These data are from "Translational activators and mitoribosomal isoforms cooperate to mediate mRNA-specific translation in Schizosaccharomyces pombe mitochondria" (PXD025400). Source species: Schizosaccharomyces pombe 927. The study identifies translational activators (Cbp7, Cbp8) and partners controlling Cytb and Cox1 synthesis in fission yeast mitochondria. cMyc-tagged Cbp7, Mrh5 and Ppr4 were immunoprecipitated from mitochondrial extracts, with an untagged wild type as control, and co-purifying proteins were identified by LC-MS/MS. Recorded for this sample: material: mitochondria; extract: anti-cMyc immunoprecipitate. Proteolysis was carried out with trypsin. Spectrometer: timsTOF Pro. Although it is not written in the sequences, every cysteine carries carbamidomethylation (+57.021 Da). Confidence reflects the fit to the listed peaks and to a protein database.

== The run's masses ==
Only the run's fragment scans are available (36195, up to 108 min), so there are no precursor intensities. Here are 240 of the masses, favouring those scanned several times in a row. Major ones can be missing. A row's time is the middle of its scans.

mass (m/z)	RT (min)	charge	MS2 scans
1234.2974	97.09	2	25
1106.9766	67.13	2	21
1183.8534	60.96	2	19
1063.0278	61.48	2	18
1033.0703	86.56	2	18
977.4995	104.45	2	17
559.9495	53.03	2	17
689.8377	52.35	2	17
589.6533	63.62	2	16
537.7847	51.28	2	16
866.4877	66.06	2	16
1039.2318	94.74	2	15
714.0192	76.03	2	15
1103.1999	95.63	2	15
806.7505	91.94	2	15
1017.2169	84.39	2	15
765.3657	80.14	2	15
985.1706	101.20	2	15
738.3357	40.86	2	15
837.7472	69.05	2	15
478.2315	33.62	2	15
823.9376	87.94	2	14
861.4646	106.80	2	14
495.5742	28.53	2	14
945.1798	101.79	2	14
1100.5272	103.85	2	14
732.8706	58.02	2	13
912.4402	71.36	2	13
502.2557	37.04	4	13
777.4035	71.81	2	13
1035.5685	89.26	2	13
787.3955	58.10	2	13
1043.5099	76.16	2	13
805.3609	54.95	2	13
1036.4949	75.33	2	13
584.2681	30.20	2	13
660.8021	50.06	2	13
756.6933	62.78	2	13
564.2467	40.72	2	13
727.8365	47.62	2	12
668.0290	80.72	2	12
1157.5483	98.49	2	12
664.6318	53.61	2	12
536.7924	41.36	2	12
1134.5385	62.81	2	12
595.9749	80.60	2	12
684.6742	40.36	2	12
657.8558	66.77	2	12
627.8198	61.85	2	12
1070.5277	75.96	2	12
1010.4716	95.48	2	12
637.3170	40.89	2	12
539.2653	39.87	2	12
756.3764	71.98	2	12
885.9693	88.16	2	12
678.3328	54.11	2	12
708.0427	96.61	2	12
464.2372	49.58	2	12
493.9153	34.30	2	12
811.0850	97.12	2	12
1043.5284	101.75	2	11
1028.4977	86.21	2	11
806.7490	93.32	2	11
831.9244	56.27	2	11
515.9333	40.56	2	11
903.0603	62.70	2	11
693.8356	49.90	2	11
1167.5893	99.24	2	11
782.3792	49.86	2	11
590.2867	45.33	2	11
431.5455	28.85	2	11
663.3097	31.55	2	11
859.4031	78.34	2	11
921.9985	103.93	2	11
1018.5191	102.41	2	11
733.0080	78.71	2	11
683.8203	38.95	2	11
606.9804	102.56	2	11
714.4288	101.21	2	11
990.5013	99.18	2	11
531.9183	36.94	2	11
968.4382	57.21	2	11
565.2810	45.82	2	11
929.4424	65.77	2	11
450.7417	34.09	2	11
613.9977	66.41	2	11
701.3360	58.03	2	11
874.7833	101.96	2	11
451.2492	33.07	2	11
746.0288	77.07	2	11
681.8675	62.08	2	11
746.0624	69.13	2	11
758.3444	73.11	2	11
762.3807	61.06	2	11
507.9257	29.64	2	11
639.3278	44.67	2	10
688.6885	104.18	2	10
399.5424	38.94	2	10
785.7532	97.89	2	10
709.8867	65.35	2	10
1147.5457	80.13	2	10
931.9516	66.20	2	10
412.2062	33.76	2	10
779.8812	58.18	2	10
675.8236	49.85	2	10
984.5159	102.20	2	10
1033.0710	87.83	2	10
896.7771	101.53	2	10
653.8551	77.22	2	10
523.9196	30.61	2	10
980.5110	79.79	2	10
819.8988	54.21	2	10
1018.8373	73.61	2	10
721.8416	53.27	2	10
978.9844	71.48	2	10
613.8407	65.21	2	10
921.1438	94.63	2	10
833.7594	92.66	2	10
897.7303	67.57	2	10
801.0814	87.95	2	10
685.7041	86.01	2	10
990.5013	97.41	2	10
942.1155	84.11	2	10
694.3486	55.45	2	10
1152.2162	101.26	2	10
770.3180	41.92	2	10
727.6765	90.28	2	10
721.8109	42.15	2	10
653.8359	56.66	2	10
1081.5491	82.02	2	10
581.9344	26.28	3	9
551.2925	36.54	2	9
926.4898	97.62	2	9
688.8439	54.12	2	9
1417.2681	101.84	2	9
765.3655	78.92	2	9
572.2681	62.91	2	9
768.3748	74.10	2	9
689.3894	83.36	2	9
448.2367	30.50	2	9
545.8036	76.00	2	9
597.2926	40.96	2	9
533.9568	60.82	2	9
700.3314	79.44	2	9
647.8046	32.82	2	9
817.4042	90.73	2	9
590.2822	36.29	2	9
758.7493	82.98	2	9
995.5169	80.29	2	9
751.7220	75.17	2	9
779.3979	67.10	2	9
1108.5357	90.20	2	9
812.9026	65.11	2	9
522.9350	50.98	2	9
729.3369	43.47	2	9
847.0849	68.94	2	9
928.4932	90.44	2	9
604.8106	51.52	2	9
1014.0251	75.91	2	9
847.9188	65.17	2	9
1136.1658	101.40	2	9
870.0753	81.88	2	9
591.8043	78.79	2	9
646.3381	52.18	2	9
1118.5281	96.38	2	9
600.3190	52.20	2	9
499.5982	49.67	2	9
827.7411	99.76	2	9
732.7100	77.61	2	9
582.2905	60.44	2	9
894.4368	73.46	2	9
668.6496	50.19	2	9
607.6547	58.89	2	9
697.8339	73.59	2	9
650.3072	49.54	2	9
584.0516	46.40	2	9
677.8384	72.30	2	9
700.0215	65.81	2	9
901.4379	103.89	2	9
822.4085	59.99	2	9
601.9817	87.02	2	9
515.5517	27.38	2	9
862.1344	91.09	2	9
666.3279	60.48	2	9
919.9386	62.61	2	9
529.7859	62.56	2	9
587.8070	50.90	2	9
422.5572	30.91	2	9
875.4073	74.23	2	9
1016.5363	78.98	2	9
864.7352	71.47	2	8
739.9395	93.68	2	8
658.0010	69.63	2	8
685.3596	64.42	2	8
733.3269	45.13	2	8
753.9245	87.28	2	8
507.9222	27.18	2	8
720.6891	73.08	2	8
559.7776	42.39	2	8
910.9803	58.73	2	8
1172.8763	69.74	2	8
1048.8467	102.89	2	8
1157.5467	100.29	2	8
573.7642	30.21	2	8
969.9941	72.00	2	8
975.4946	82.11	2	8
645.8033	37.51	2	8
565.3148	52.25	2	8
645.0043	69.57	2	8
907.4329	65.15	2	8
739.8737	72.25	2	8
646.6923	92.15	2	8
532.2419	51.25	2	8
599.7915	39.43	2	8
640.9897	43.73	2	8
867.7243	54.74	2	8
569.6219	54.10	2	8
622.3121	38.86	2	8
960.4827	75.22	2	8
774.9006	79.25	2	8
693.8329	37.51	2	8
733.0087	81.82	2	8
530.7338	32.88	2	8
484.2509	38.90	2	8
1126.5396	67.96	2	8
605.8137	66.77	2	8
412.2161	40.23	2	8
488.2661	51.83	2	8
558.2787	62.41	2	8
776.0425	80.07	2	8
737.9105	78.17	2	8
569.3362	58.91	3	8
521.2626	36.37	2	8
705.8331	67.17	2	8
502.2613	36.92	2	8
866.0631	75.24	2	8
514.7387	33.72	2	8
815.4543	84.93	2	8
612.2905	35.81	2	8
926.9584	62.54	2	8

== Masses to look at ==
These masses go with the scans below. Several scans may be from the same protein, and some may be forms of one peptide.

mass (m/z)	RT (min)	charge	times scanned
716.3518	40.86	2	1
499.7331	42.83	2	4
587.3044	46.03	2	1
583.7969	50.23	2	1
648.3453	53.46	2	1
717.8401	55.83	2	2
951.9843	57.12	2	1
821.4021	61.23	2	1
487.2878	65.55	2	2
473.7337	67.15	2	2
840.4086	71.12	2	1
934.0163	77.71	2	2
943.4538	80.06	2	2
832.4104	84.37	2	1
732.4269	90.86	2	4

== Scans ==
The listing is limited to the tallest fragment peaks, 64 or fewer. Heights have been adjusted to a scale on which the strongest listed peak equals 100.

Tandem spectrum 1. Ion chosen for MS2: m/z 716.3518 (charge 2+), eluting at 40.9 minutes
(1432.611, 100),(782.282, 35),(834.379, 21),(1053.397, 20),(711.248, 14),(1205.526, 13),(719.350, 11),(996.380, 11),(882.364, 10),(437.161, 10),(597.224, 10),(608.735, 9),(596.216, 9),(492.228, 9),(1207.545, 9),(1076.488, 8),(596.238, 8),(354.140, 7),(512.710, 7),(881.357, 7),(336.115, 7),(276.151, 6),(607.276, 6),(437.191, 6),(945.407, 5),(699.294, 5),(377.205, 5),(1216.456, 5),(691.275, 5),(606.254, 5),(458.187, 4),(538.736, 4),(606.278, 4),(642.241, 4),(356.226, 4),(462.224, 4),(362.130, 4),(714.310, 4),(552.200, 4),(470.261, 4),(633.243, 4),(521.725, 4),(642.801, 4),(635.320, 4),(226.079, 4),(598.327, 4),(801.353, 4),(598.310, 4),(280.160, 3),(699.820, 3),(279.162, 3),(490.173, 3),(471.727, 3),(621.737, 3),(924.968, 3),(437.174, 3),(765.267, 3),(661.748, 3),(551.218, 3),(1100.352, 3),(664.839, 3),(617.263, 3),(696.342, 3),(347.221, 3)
Interpreted peaks: y2 276.151, y3 377.205, b4 470.261, y4 492.228, y9++ 538.736, b5 598.327, y5 606.278, y6 719.350, y7 834.379, y8-NH3 945.407, y9 1076.488, y10 1205.526
Sequence: IIENQDLNDTEK [confident]

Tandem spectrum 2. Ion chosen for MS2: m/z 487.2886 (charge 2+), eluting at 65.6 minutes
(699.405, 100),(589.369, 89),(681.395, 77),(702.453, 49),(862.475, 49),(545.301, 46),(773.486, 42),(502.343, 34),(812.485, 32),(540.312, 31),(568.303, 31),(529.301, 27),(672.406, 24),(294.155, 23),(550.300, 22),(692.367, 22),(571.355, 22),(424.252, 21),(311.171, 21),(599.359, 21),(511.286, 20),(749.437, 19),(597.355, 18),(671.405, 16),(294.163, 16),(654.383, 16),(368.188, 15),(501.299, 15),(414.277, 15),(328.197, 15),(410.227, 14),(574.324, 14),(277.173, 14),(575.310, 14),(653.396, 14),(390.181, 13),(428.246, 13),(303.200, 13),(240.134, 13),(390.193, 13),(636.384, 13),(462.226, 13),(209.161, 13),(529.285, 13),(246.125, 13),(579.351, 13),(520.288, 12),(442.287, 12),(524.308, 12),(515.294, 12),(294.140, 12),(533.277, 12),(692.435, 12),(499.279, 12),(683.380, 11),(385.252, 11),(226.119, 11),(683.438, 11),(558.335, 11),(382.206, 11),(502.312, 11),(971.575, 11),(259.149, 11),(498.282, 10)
Interpreted peaks: y4 502.343, y5-H2O 571.355, y5 589.369, y6 702.453, y7 773.486
Sequence: EAALSTLLR [confident]

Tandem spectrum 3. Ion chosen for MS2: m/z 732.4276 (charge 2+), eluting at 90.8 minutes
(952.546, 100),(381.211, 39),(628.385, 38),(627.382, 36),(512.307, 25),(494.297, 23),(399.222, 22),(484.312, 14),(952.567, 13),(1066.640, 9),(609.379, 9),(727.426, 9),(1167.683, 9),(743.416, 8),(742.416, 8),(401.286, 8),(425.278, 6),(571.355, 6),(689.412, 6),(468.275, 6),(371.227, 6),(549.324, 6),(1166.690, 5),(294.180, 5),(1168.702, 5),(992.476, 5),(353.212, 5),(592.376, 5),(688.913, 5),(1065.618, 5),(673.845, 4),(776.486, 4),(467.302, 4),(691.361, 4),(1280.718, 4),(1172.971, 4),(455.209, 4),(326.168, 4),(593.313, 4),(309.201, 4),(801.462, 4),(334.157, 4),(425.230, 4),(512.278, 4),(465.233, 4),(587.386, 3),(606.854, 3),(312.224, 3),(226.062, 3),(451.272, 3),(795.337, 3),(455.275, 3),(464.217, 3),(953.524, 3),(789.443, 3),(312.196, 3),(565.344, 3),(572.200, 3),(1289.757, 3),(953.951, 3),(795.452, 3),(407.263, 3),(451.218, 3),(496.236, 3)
Interpreted peaks: internal PLD 326.168, a4 371.227, b4-H2O 381.211, b4 399.222, y3 401.286, internal PITL 425.278, a5 484.312, b5-H2O 494.297, b5 512.307, y5-H2O 609.379, y5 627.382, y12++ 688.913, y12++ 13C 689.412, y6 742.416, y8 952.546, y9 1065.618, y10 1166.690, b12 1289.757
Sequence: SPITLPLDPEIIR [confident]

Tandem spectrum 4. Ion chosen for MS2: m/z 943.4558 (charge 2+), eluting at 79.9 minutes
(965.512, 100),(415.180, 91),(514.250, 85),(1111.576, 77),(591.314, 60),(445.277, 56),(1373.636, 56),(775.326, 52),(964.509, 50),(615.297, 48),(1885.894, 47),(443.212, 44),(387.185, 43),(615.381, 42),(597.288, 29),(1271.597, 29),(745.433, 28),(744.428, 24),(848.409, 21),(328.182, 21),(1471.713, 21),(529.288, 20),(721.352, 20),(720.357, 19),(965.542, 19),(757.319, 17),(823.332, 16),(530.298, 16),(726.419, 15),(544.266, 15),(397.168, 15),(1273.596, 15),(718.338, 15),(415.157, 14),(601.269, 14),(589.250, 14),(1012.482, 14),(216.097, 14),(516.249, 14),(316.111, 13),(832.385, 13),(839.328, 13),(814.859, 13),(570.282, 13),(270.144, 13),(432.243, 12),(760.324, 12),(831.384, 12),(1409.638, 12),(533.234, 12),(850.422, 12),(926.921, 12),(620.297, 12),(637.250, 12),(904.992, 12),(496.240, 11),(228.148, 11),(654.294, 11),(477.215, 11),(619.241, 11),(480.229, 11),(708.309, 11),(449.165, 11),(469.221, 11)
Interpreted peaks: a4 387.185, b4-H2O 397.168, b4 415.180, internal DVEV 443.212, y4 445.277, b5-H2O 496.240, b5 514.250, b6-H2O 597.288, b6 615.297, y6 615.381, y7-H2O 726.419, y7 744.428, b7-H2O 757.319, b7 775.326, y15++ 850.422, y9 964.509, y10 1111.576, y11 1271.597, y13 1471.713, precursor 1885.894
Sequence: ADVEVTCFGYEGINAIK [confident]

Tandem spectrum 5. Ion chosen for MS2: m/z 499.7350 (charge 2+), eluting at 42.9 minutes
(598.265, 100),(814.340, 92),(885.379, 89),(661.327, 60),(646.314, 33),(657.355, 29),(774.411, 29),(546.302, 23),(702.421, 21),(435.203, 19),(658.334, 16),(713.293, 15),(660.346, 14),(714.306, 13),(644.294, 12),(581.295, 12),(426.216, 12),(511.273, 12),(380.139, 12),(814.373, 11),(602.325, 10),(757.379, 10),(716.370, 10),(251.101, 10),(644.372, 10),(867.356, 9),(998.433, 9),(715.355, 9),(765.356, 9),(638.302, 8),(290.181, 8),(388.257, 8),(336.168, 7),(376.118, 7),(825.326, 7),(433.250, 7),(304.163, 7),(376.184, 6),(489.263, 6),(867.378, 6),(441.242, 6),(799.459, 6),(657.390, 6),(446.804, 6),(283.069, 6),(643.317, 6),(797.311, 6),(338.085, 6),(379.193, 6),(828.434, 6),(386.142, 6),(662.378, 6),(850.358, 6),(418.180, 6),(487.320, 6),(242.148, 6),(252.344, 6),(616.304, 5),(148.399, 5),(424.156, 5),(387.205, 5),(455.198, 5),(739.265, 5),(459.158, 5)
Interpreted peaks: y2 304.163, y3-NH3 418.180, internal YME 424.156, y3 435.203, y4 598.265, y5 713.293, y6-NH3 797.311, y6 814.340, y7 885.379
Sequence: IATDYMER [confident]

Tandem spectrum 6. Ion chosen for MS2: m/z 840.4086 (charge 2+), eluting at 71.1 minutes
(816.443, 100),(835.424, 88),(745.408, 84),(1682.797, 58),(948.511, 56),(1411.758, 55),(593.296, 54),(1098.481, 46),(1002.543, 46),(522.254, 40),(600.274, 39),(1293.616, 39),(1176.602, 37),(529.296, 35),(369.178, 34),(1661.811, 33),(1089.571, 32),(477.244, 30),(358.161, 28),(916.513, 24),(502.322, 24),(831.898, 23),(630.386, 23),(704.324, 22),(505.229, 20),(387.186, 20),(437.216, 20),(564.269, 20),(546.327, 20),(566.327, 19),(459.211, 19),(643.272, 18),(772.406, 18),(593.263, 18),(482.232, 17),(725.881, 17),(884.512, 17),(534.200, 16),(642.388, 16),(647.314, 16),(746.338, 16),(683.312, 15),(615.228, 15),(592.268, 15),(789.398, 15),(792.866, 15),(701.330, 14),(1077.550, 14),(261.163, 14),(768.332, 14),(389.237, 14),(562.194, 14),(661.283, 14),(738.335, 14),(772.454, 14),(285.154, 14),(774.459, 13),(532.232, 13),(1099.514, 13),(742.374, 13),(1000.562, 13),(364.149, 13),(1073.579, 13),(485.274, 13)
Interpreted peaks: internal DEL 358.161, b4-H2O 369.178, b4 387.186, internal TDEL 459.211, y4-NH3 505.229, y4 522.254, y5-CH4SO 529.296, y5 593.296, y11++ 647.314, y13-H2O++ 746.338, precursor-NH3++ 831.898, y7 835.424, y8-CH4SO 884.512, y8 948.511, y9 1077.550, y11 1293.616
Sequence: AVSETDELELADLM(ox)K [fairly confident]

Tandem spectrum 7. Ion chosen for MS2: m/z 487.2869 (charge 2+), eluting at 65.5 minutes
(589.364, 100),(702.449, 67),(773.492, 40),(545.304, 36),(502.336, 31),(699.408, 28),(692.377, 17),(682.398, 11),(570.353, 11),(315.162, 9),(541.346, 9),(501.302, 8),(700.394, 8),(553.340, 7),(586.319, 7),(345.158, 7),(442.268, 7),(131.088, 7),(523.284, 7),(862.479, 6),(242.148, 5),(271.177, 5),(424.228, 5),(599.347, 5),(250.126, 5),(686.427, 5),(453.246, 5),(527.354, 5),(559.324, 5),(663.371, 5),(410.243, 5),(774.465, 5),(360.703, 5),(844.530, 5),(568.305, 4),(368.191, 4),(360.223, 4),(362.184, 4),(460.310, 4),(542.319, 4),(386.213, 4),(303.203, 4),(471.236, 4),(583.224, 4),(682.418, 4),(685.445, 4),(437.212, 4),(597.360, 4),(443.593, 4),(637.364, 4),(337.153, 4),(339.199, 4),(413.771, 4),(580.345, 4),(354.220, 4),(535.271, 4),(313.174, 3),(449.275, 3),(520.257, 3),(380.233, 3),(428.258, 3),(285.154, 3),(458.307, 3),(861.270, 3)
The same precursor as scan 2 and at about the same time. Recurring here: that scan's y4, y5, y6 and y7.
Interpreted peaks: y2-NH3 271.177, y4 502.336, y5 589.364, y6 702.449, y7 773.492, y8 844.530
Sequence: EAALSTLLR [confident]

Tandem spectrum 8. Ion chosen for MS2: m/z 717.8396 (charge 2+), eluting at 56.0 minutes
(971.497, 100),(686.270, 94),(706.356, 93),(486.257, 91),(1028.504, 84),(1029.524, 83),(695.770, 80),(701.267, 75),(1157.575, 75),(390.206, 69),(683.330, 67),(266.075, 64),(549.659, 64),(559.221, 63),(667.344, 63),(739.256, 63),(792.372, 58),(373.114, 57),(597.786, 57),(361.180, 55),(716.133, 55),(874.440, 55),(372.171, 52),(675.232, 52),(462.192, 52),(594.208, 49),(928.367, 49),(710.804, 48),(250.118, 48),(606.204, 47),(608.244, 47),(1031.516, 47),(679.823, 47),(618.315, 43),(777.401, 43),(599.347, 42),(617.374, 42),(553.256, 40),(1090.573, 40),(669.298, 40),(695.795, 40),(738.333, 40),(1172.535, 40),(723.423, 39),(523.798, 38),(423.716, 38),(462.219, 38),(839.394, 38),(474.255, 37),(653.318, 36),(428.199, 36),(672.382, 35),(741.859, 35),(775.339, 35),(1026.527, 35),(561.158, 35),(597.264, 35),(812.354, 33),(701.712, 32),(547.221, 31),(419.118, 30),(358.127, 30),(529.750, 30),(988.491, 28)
Interpreted peaks: a2 250.118, y9++ 486.257, y6 706.356, y7 777.401, y8 874.440, y9 971.497, y10 1028.504, y11 1157.575
Sequence: NYEGPPASFAPER [confident]

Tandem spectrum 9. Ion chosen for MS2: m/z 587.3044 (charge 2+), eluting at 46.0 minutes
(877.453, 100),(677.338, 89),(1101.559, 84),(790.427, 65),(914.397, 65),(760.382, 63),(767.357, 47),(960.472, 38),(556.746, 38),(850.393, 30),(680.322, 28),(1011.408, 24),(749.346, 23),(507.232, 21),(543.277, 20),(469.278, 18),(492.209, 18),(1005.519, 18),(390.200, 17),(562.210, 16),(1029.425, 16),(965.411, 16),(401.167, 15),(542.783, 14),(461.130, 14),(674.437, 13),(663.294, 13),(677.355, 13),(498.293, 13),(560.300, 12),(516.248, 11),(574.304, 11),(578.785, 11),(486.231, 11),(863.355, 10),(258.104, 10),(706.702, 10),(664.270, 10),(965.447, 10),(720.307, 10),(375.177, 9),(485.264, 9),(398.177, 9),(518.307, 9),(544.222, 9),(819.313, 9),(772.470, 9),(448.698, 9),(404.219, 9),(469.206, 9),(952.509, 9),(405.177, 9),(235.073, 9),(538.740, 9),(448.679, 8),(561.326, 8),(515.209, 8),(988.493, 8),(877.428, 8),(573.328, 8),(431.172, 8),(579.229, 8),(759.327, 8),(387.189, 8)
Interpreted peaks: y4 507.232, y10-H2O++ 542.783, y10-NH3++ 543.277, precursor-NH3++ 578.785, y6 677.338, y7 790.427, y8 877.453, y9-NH3 988.493, y9 1005.519
Sequence: APQSLGLCTAR [confident]

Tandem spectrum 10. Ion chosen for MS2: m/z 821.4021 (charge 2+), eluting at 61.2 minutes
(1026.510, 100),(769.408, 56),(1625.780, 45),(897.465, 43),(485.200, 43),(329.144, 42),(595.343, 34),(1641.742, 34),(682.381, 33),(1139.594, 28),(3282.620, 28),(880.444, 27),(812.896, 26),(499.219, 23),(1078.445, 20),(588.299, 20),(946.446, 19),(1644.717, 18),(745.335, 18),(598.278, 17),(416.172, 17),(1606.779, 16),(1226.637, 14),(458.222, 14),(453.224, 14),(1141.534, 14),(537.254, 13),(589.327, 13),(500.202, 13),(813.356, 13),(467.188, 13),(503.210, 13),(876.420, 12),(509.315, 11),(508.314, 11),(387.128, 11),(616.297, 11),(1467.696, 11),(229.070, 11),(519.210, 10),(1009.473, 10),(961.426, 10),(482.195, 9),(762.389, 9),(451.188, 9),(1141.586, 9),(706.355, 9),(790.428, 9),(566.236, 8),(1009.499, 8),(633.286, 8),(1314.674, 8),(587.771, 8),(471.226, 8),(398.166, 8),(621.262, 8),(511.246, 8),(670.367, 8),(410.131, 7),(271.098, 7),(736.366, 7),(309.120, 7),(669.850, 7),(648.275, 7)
Interpreted peaks: b3 329.144, b4-H2O 398.166, b4 416.172, internal SIEQ 458.222, b5-H2O 485.200, b5 503.210, y4 508.314, a6 588.299, y5 595.343, b6-H2O 598.278, b6 616.297, y6 682.381, b7 745.335, y7 769.408, precursor-NH3++ 812.896, y8-NH3 880.444, y8 897.465, y9-NH3 1009.473, y9 1026.510, y10 1139.594, y11 1226.637
Sequence: VDNSSIEQSSSFLTK [confident]

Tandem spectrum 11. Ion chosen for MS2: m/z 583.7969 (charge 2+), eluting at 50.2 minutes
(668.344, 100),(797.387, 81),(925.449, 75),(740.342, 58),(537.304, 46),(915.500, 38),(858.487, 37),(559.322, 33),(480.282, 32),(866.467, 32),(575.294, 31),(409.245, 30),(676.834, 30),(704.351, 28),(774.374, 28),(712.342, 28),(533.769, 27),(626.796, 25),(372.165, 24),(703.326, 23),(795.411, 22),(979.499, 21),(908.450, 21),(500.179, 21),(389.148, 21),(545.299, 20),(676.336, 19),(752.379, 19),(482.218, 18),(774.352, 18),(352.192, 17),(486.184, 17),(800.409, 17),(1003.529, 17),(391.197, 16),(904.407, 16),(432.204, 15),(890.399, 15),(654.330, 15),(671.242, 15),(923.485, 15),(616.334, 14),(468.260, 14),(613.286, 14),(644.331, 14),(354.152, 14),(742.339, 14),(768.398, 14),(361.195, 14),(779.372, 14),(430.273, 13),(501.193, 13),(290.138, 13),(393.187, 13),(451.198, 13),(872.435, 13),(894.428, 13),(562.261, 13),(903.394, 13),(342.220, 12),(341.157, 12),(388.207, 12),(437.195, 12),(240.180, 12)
Interpreted peaks: internal QEM 389.148, internal GAYV 391.197, y3 409.245, y4 480.282, y5 537.304, y6 668.344, b7-H2O 740.342, y7-H2O 779.372, y7 797.387, y8 925.449
Sequence: QIQEMGAYVK [confident]

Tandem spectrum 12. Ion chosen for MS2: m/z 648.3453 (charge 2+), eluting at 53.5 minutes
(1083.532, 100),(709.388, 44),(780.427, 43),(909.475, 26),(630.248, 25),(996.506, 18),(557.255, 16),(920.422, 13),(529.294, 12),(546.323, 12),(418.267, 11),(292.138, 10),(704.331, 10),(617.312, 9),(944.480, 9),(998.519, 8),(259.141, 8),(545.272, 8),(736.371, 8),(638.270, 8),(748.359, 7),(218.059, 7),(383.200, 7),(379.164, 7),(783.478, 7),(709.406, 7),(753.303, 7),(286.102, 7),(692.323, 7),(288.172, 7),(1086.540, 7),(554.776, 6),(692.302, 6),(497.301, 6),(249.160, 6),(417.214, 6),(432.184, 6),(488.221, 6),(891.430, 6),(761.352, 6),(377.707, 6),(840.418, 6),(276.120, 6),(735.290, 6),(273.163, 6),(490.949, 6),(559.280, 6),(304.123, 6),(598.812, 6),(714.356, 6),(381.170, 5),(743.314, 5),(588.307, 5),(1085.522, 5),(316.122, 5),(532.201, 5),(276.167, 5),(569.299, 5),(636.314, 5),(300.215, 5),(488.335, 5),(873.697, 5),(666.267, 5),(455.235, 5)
Interpreted peaks: internal YQS 379.164, y4 418.267, y8++ 455.235, y5-NH3 529.294, y5 546.323, b6-H2O 569.299, y11++ 598.812, y6 709.388, y7 780.427, y8 909.475, y9 996.506, y10 1083.532
Sequence: VISSEAYQSLAK [confident]

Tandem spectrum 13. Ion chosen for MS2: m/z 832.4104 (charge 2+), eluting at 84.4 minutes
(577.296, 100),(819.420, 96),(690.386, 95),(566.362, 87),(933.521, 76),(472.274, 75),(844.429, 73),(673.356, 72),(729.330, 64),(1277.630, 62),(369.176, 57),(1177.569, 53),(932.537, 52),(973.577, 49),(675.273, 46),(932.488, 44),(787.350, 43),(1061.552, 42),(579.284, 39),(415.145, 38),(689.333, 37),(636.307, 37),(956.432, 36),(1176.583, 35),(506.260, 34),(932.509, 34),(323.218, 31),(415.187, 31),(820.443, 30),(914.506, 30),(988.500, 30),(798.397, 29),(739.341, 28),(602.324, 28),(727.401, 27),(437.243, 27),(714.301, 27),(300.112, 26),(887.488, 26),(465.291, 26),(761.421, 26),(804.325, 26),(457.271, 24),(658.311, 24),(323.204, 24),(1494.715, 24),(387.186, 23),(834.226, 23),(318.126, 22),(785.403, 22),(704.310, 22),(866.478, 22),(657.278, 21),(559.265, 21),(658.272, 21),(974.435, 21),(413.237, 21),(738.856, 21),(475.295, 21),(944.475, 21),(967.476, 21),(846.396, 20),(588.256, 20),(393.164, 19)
Relative to scan 6, this peptide measures about 16.00 Da lighter. The peaks in common include scan 6's b4. Shifted by that mass: that scan's y4 to 506.260, y5 to 577.296, y7 to 819.420, y8 to 932.509, y9 to 1061.552.
Interpreted peaks: internal SET 318.126, b4-H2O 369.176, b4 387.186, internal LADL 413.237, y4 506.260, y5 577.296, y6-NH3 673.356, y6 690.386, b7-H2O 714.301, y13-NH3++ 738.856, y7 819.420, y8-H2O 914.506, y8 932.509, b9-H2O 956.432, b9 974.435, y9 1061.552, y10 1176.583, y11 1277.630
Sequence: AVSETDELELADLMK [confident]

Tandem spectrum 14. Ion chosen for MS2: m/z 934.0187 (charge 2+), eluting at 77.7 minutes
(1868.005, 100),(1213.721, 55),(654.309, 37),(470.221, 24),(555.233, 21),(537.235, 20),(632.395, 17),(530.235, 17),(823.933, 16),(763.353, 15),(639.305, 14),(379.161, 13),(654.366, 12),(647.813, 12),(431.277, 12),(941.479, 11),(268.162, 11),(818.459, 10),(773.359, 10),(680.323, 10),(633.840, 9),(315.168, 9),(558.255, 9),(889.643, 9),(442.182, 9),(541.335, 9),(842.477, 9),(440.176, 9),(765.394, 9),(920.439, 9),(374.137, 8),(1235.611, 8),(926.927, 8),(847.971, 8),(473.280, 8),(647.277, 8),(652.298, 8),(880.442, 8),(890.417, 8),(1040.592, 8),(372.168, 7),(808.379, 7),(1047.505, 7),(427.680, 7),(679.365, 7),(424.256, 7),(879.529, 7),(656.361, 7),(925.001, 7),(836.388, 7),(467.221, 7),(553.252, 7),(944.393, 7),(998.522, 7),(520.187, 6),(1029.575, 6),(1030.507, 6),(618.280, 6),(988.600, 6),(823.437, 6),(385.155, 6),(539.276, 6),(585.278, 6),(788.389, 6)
Interpreted peaks: internal AVP 268.162, b4-H2O 379.161, internal PDSAV 470.221, b6-H2O 537.235, b6 555.233, y6 632.395, b7 654.309, b9 808.379, precursor-H2O++ 925.001, y10 988.600, y13 1213.721, b14 1235.611
Sequence: PSPDSAVPGAVGTVAIITSK [leaning]

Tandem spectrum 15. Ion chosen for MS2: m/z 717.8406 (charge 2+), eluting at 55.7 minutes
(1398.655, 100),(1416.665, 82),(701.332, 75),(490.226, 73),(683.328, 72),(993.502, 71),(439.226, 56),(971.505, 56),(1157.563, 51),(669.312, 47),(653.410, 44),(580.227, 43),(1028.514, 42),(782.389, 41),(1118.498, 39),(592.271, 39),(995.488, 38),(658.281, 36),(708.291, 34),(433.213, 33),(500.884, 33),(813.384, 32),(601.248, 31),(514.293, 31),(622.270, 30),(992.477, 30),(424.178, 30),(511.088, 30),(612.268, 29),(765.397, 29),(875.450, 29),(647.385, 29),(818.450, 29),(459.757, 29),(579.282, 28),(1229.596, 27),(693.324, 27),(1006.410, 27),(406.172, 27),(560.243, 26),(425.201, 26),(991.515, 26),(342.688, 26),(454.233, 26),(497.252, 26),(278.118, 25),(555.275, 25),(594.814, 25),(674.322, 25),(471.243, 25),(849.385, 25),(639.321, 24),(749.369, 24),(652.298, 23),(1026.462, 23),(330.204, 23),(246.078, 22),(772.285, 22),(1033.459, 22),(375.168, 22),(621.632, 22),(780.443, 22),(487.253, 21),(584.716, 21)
The same precursor as scan 8 and at about the same time. Recurring here: scan 8's y9, y10 and y11.
Interpreted peaks: b2 278.118, y4-H2O 454.233, y11++ 579.282, y12-NH3++ 652.298, b6 658.281, y9 971.505, y10 1028.514, y11 1157.563
Sequence: NYEGPPASFAPER [fairly confident]

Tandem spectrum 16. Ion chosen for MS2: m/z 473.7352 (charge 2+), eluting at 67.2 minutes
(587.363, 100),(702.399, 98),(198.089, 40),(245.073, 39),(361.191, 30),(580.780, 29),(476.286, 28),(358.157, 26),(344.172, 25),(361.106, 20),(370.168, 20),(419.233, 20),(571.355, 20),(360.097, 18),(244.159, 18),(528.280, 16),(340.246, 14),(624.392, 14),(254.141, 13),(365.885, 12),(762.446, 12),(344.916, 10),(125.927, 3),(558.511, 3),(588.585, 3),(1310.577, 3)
Interpreted peaks: b2 245.073, y2-NH3 344.172, internal EDL 358.157, b3 360.097, y2 361.191, y4 587.363, y5 702.399
Sequence: DEDLLWR [fairly confident]

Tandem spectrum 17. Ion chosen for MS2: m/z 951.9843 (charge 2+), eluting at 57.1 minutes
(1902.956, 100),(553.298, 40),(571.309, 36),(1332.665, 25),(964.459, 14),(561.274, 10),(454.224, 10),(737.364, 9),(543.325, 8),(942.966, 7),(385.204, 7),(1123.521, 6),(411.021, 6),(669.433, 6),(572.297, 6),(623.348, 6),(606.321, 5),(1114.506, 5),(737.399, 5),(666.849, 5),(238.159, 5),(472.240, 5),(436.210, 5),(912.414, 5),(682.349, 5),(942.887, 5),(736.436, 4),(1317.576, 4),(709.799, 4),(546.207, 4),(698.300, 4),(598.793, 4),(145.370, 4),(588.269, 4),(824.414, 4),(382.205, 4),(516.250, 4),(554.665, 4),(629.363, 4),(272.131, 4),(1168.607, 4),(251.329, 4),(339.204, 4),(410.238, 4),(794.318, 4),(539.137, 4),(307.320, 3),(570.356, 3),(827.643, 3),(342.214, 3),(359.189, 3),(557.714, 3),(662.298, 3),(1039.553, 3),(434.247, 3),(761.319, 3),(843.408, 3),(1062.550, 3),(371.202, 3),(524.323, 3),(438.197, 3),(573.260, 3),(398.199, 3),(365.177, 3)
Interpreted peaks: y2-NH3 272.131, b4 385.204, b5-H2O 454.224, b5 472.240, b6-H2O 553.298, b6 571.309, y6 737.364, b9-H2O 824.414, precursor-H2O++ 942.966, y12 1332.665, precursor 1902.956
Sequence: TPVSSVPSSPVQPTSYNR [tentative]

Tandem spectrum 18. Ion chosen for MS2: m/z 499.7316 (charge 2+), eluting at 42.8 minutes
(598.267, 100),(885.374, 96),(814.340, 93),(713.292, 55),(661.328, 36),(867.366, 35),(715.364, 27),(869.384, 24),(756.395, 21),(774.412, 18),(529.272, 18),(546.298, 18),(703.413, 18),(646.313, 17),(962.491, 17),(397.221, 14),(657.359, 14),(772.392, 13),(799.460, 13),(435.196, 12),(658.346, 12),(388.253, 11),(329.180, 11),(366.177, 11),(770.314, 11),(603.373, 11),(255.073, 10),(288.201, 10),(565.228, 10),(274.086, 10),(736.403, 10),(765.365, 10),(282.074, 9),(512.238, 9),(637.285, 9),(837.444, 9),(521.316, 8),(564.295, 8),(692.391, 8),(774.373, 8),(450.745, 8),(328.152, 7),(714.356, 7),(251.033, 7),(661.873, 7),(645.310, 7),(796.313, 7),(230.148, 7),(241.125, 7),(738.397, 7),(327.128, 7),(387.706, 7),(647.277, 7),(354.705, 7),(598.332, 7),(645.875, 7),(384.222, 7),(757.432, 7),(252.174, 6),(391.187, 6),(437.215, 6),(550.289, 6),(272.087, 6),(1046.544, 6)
The same precursor as scan 5 and at about the same time. Recurring here: that scan's y3, y4, y5, y6 and y7.
Interpreted peaks: y3 435.196, y4 598.267, y5 713.292, y6 814.340, y7-H2O 867.366, y7 885.374
Sequence: IATDYMER [confident]

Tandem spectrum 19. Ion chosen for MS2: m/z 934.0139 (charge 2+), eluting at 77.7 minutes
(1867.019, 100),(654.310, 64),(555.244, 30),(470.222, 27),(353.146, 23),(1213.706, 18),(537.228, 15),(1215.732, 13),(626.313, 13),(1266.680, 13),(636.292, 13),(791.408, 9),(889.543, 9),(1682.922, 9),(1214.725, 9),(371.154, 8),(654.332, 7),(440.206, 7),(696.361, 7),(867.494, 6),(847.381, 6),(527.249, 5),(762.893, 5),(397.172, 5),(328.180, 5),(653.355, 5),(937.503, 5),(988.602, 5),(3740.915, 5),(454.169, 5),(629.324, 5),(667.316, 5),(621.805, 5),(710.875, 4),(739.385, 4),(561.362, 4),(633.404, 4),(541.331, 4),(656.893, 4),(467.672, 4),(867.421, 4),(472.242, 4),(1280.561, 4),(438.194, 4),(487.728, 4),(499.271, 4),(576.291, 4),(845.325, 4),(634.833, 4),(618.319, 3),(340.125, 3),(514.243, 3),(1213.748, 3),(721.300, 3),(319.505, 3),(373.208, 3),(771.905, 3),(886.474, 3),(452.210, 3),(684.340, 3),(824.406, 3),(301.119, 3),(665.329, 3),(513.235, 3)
Interpreted peaks: internal PDSA 371.154, b4 397.172, internal PDSAV 470.222, a6 527.249, b6-H2O 537.228, b6 555.244, y5 561.362, a7 626.313, b7-H2O 636.292, b7 654.310, y14++ 656.893, y9 889.543, y10 988.602, y13 1213.706, y18 1682.922, precursor 1867.019
Sequence: PSPDSAVPGAVGTVAIITSK [fairly confident]

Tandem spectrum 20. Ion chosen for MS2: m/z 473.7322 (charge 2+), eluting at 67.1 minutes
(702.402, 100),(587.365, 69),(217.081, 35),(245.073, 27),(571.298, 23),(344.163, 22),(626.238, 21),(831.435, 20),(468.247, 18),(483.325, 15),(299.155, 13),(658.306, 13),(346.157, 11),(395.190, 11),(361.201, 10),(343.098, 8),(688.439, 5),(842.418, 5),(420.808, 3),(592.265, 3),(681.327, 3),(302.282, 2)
The same precursor as scan 16 and at about the same time. The peaks in common include scan 16's b2, y2, y4 and y5.
Interpreted peaks: a2 217.081, b2 245.073, y2 361.201, y4 587.365, y5 702.402, y6 831.435
Sequence: DEDLLWR [confident]

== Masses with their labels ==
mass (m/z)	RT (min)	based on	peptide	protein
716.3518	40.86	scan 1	IIENQDLNDTEK	ptc4
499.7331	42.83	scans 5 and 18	IATDYMER	SPBC20F10.07
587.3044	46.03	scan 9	APQSLGLCTAR	ptc4
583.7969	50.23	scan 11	QIQEMGAYVK	tif211
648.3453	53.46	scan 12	VISSEAYQSLAK	kin1
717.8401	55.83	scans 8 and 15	NYEGPPASFAPER	kin1
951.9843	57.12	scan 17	TPVSSVPSSPVQPTSYNR (uncertain)	kin1, if the peptide is right
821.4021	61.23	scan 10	VDNSSIEQSSSFLTK	SPBC20F10.07
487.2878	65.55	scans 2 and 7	EAALSTLLR	kin1
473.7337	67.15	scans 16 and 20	DEDLLWR	ptc4
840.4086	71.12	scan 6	AVSETDELELADLM(ox)K	tif211
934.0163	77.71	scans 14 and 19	PSPDSAVPGAVGTVAIITSK	ptc4
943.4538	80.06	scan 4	ADVEVTCFGYEGINAIK	tif211
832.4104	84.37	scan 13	AVSETDELELADLMK	tif211
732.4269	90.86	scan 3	SPITLPLDPEIIR	kin1

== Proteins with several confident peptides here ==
- Scans 1, 9, 16, 19 and 20: 4 peptides of Protein phosphatase 2C homolog 4 (ptc4, O14156). These scans cover residues 48-58, 110-121, 150-156 and 177-196 of its 383 residues. Scan 14 may belong here too.
- Scans 2, 3, 7, 8, 12 and 15: 4 peptides of Protein kinase kin1 (kin1, P22987). These scans cover residues 191-199, 398-423 and 443-454 of its 891 residues. Scan 17 may belong here too.
- Scans 4, 6, 11 and 13: 3 peptides of Eukaryotic translation initiation factor 2 subunit alpha (tif211, P56286). These scans cover residues 26-35, 187-203 and 271-285 of its 306 residues.
- Scans 5, 10 and 18: 2 peptides of Uncharacterized membrane protein C20F10.07 (SPBC20F10.07, O42976). These scans cover residues 625-639 and 739-746 of its 764 residues.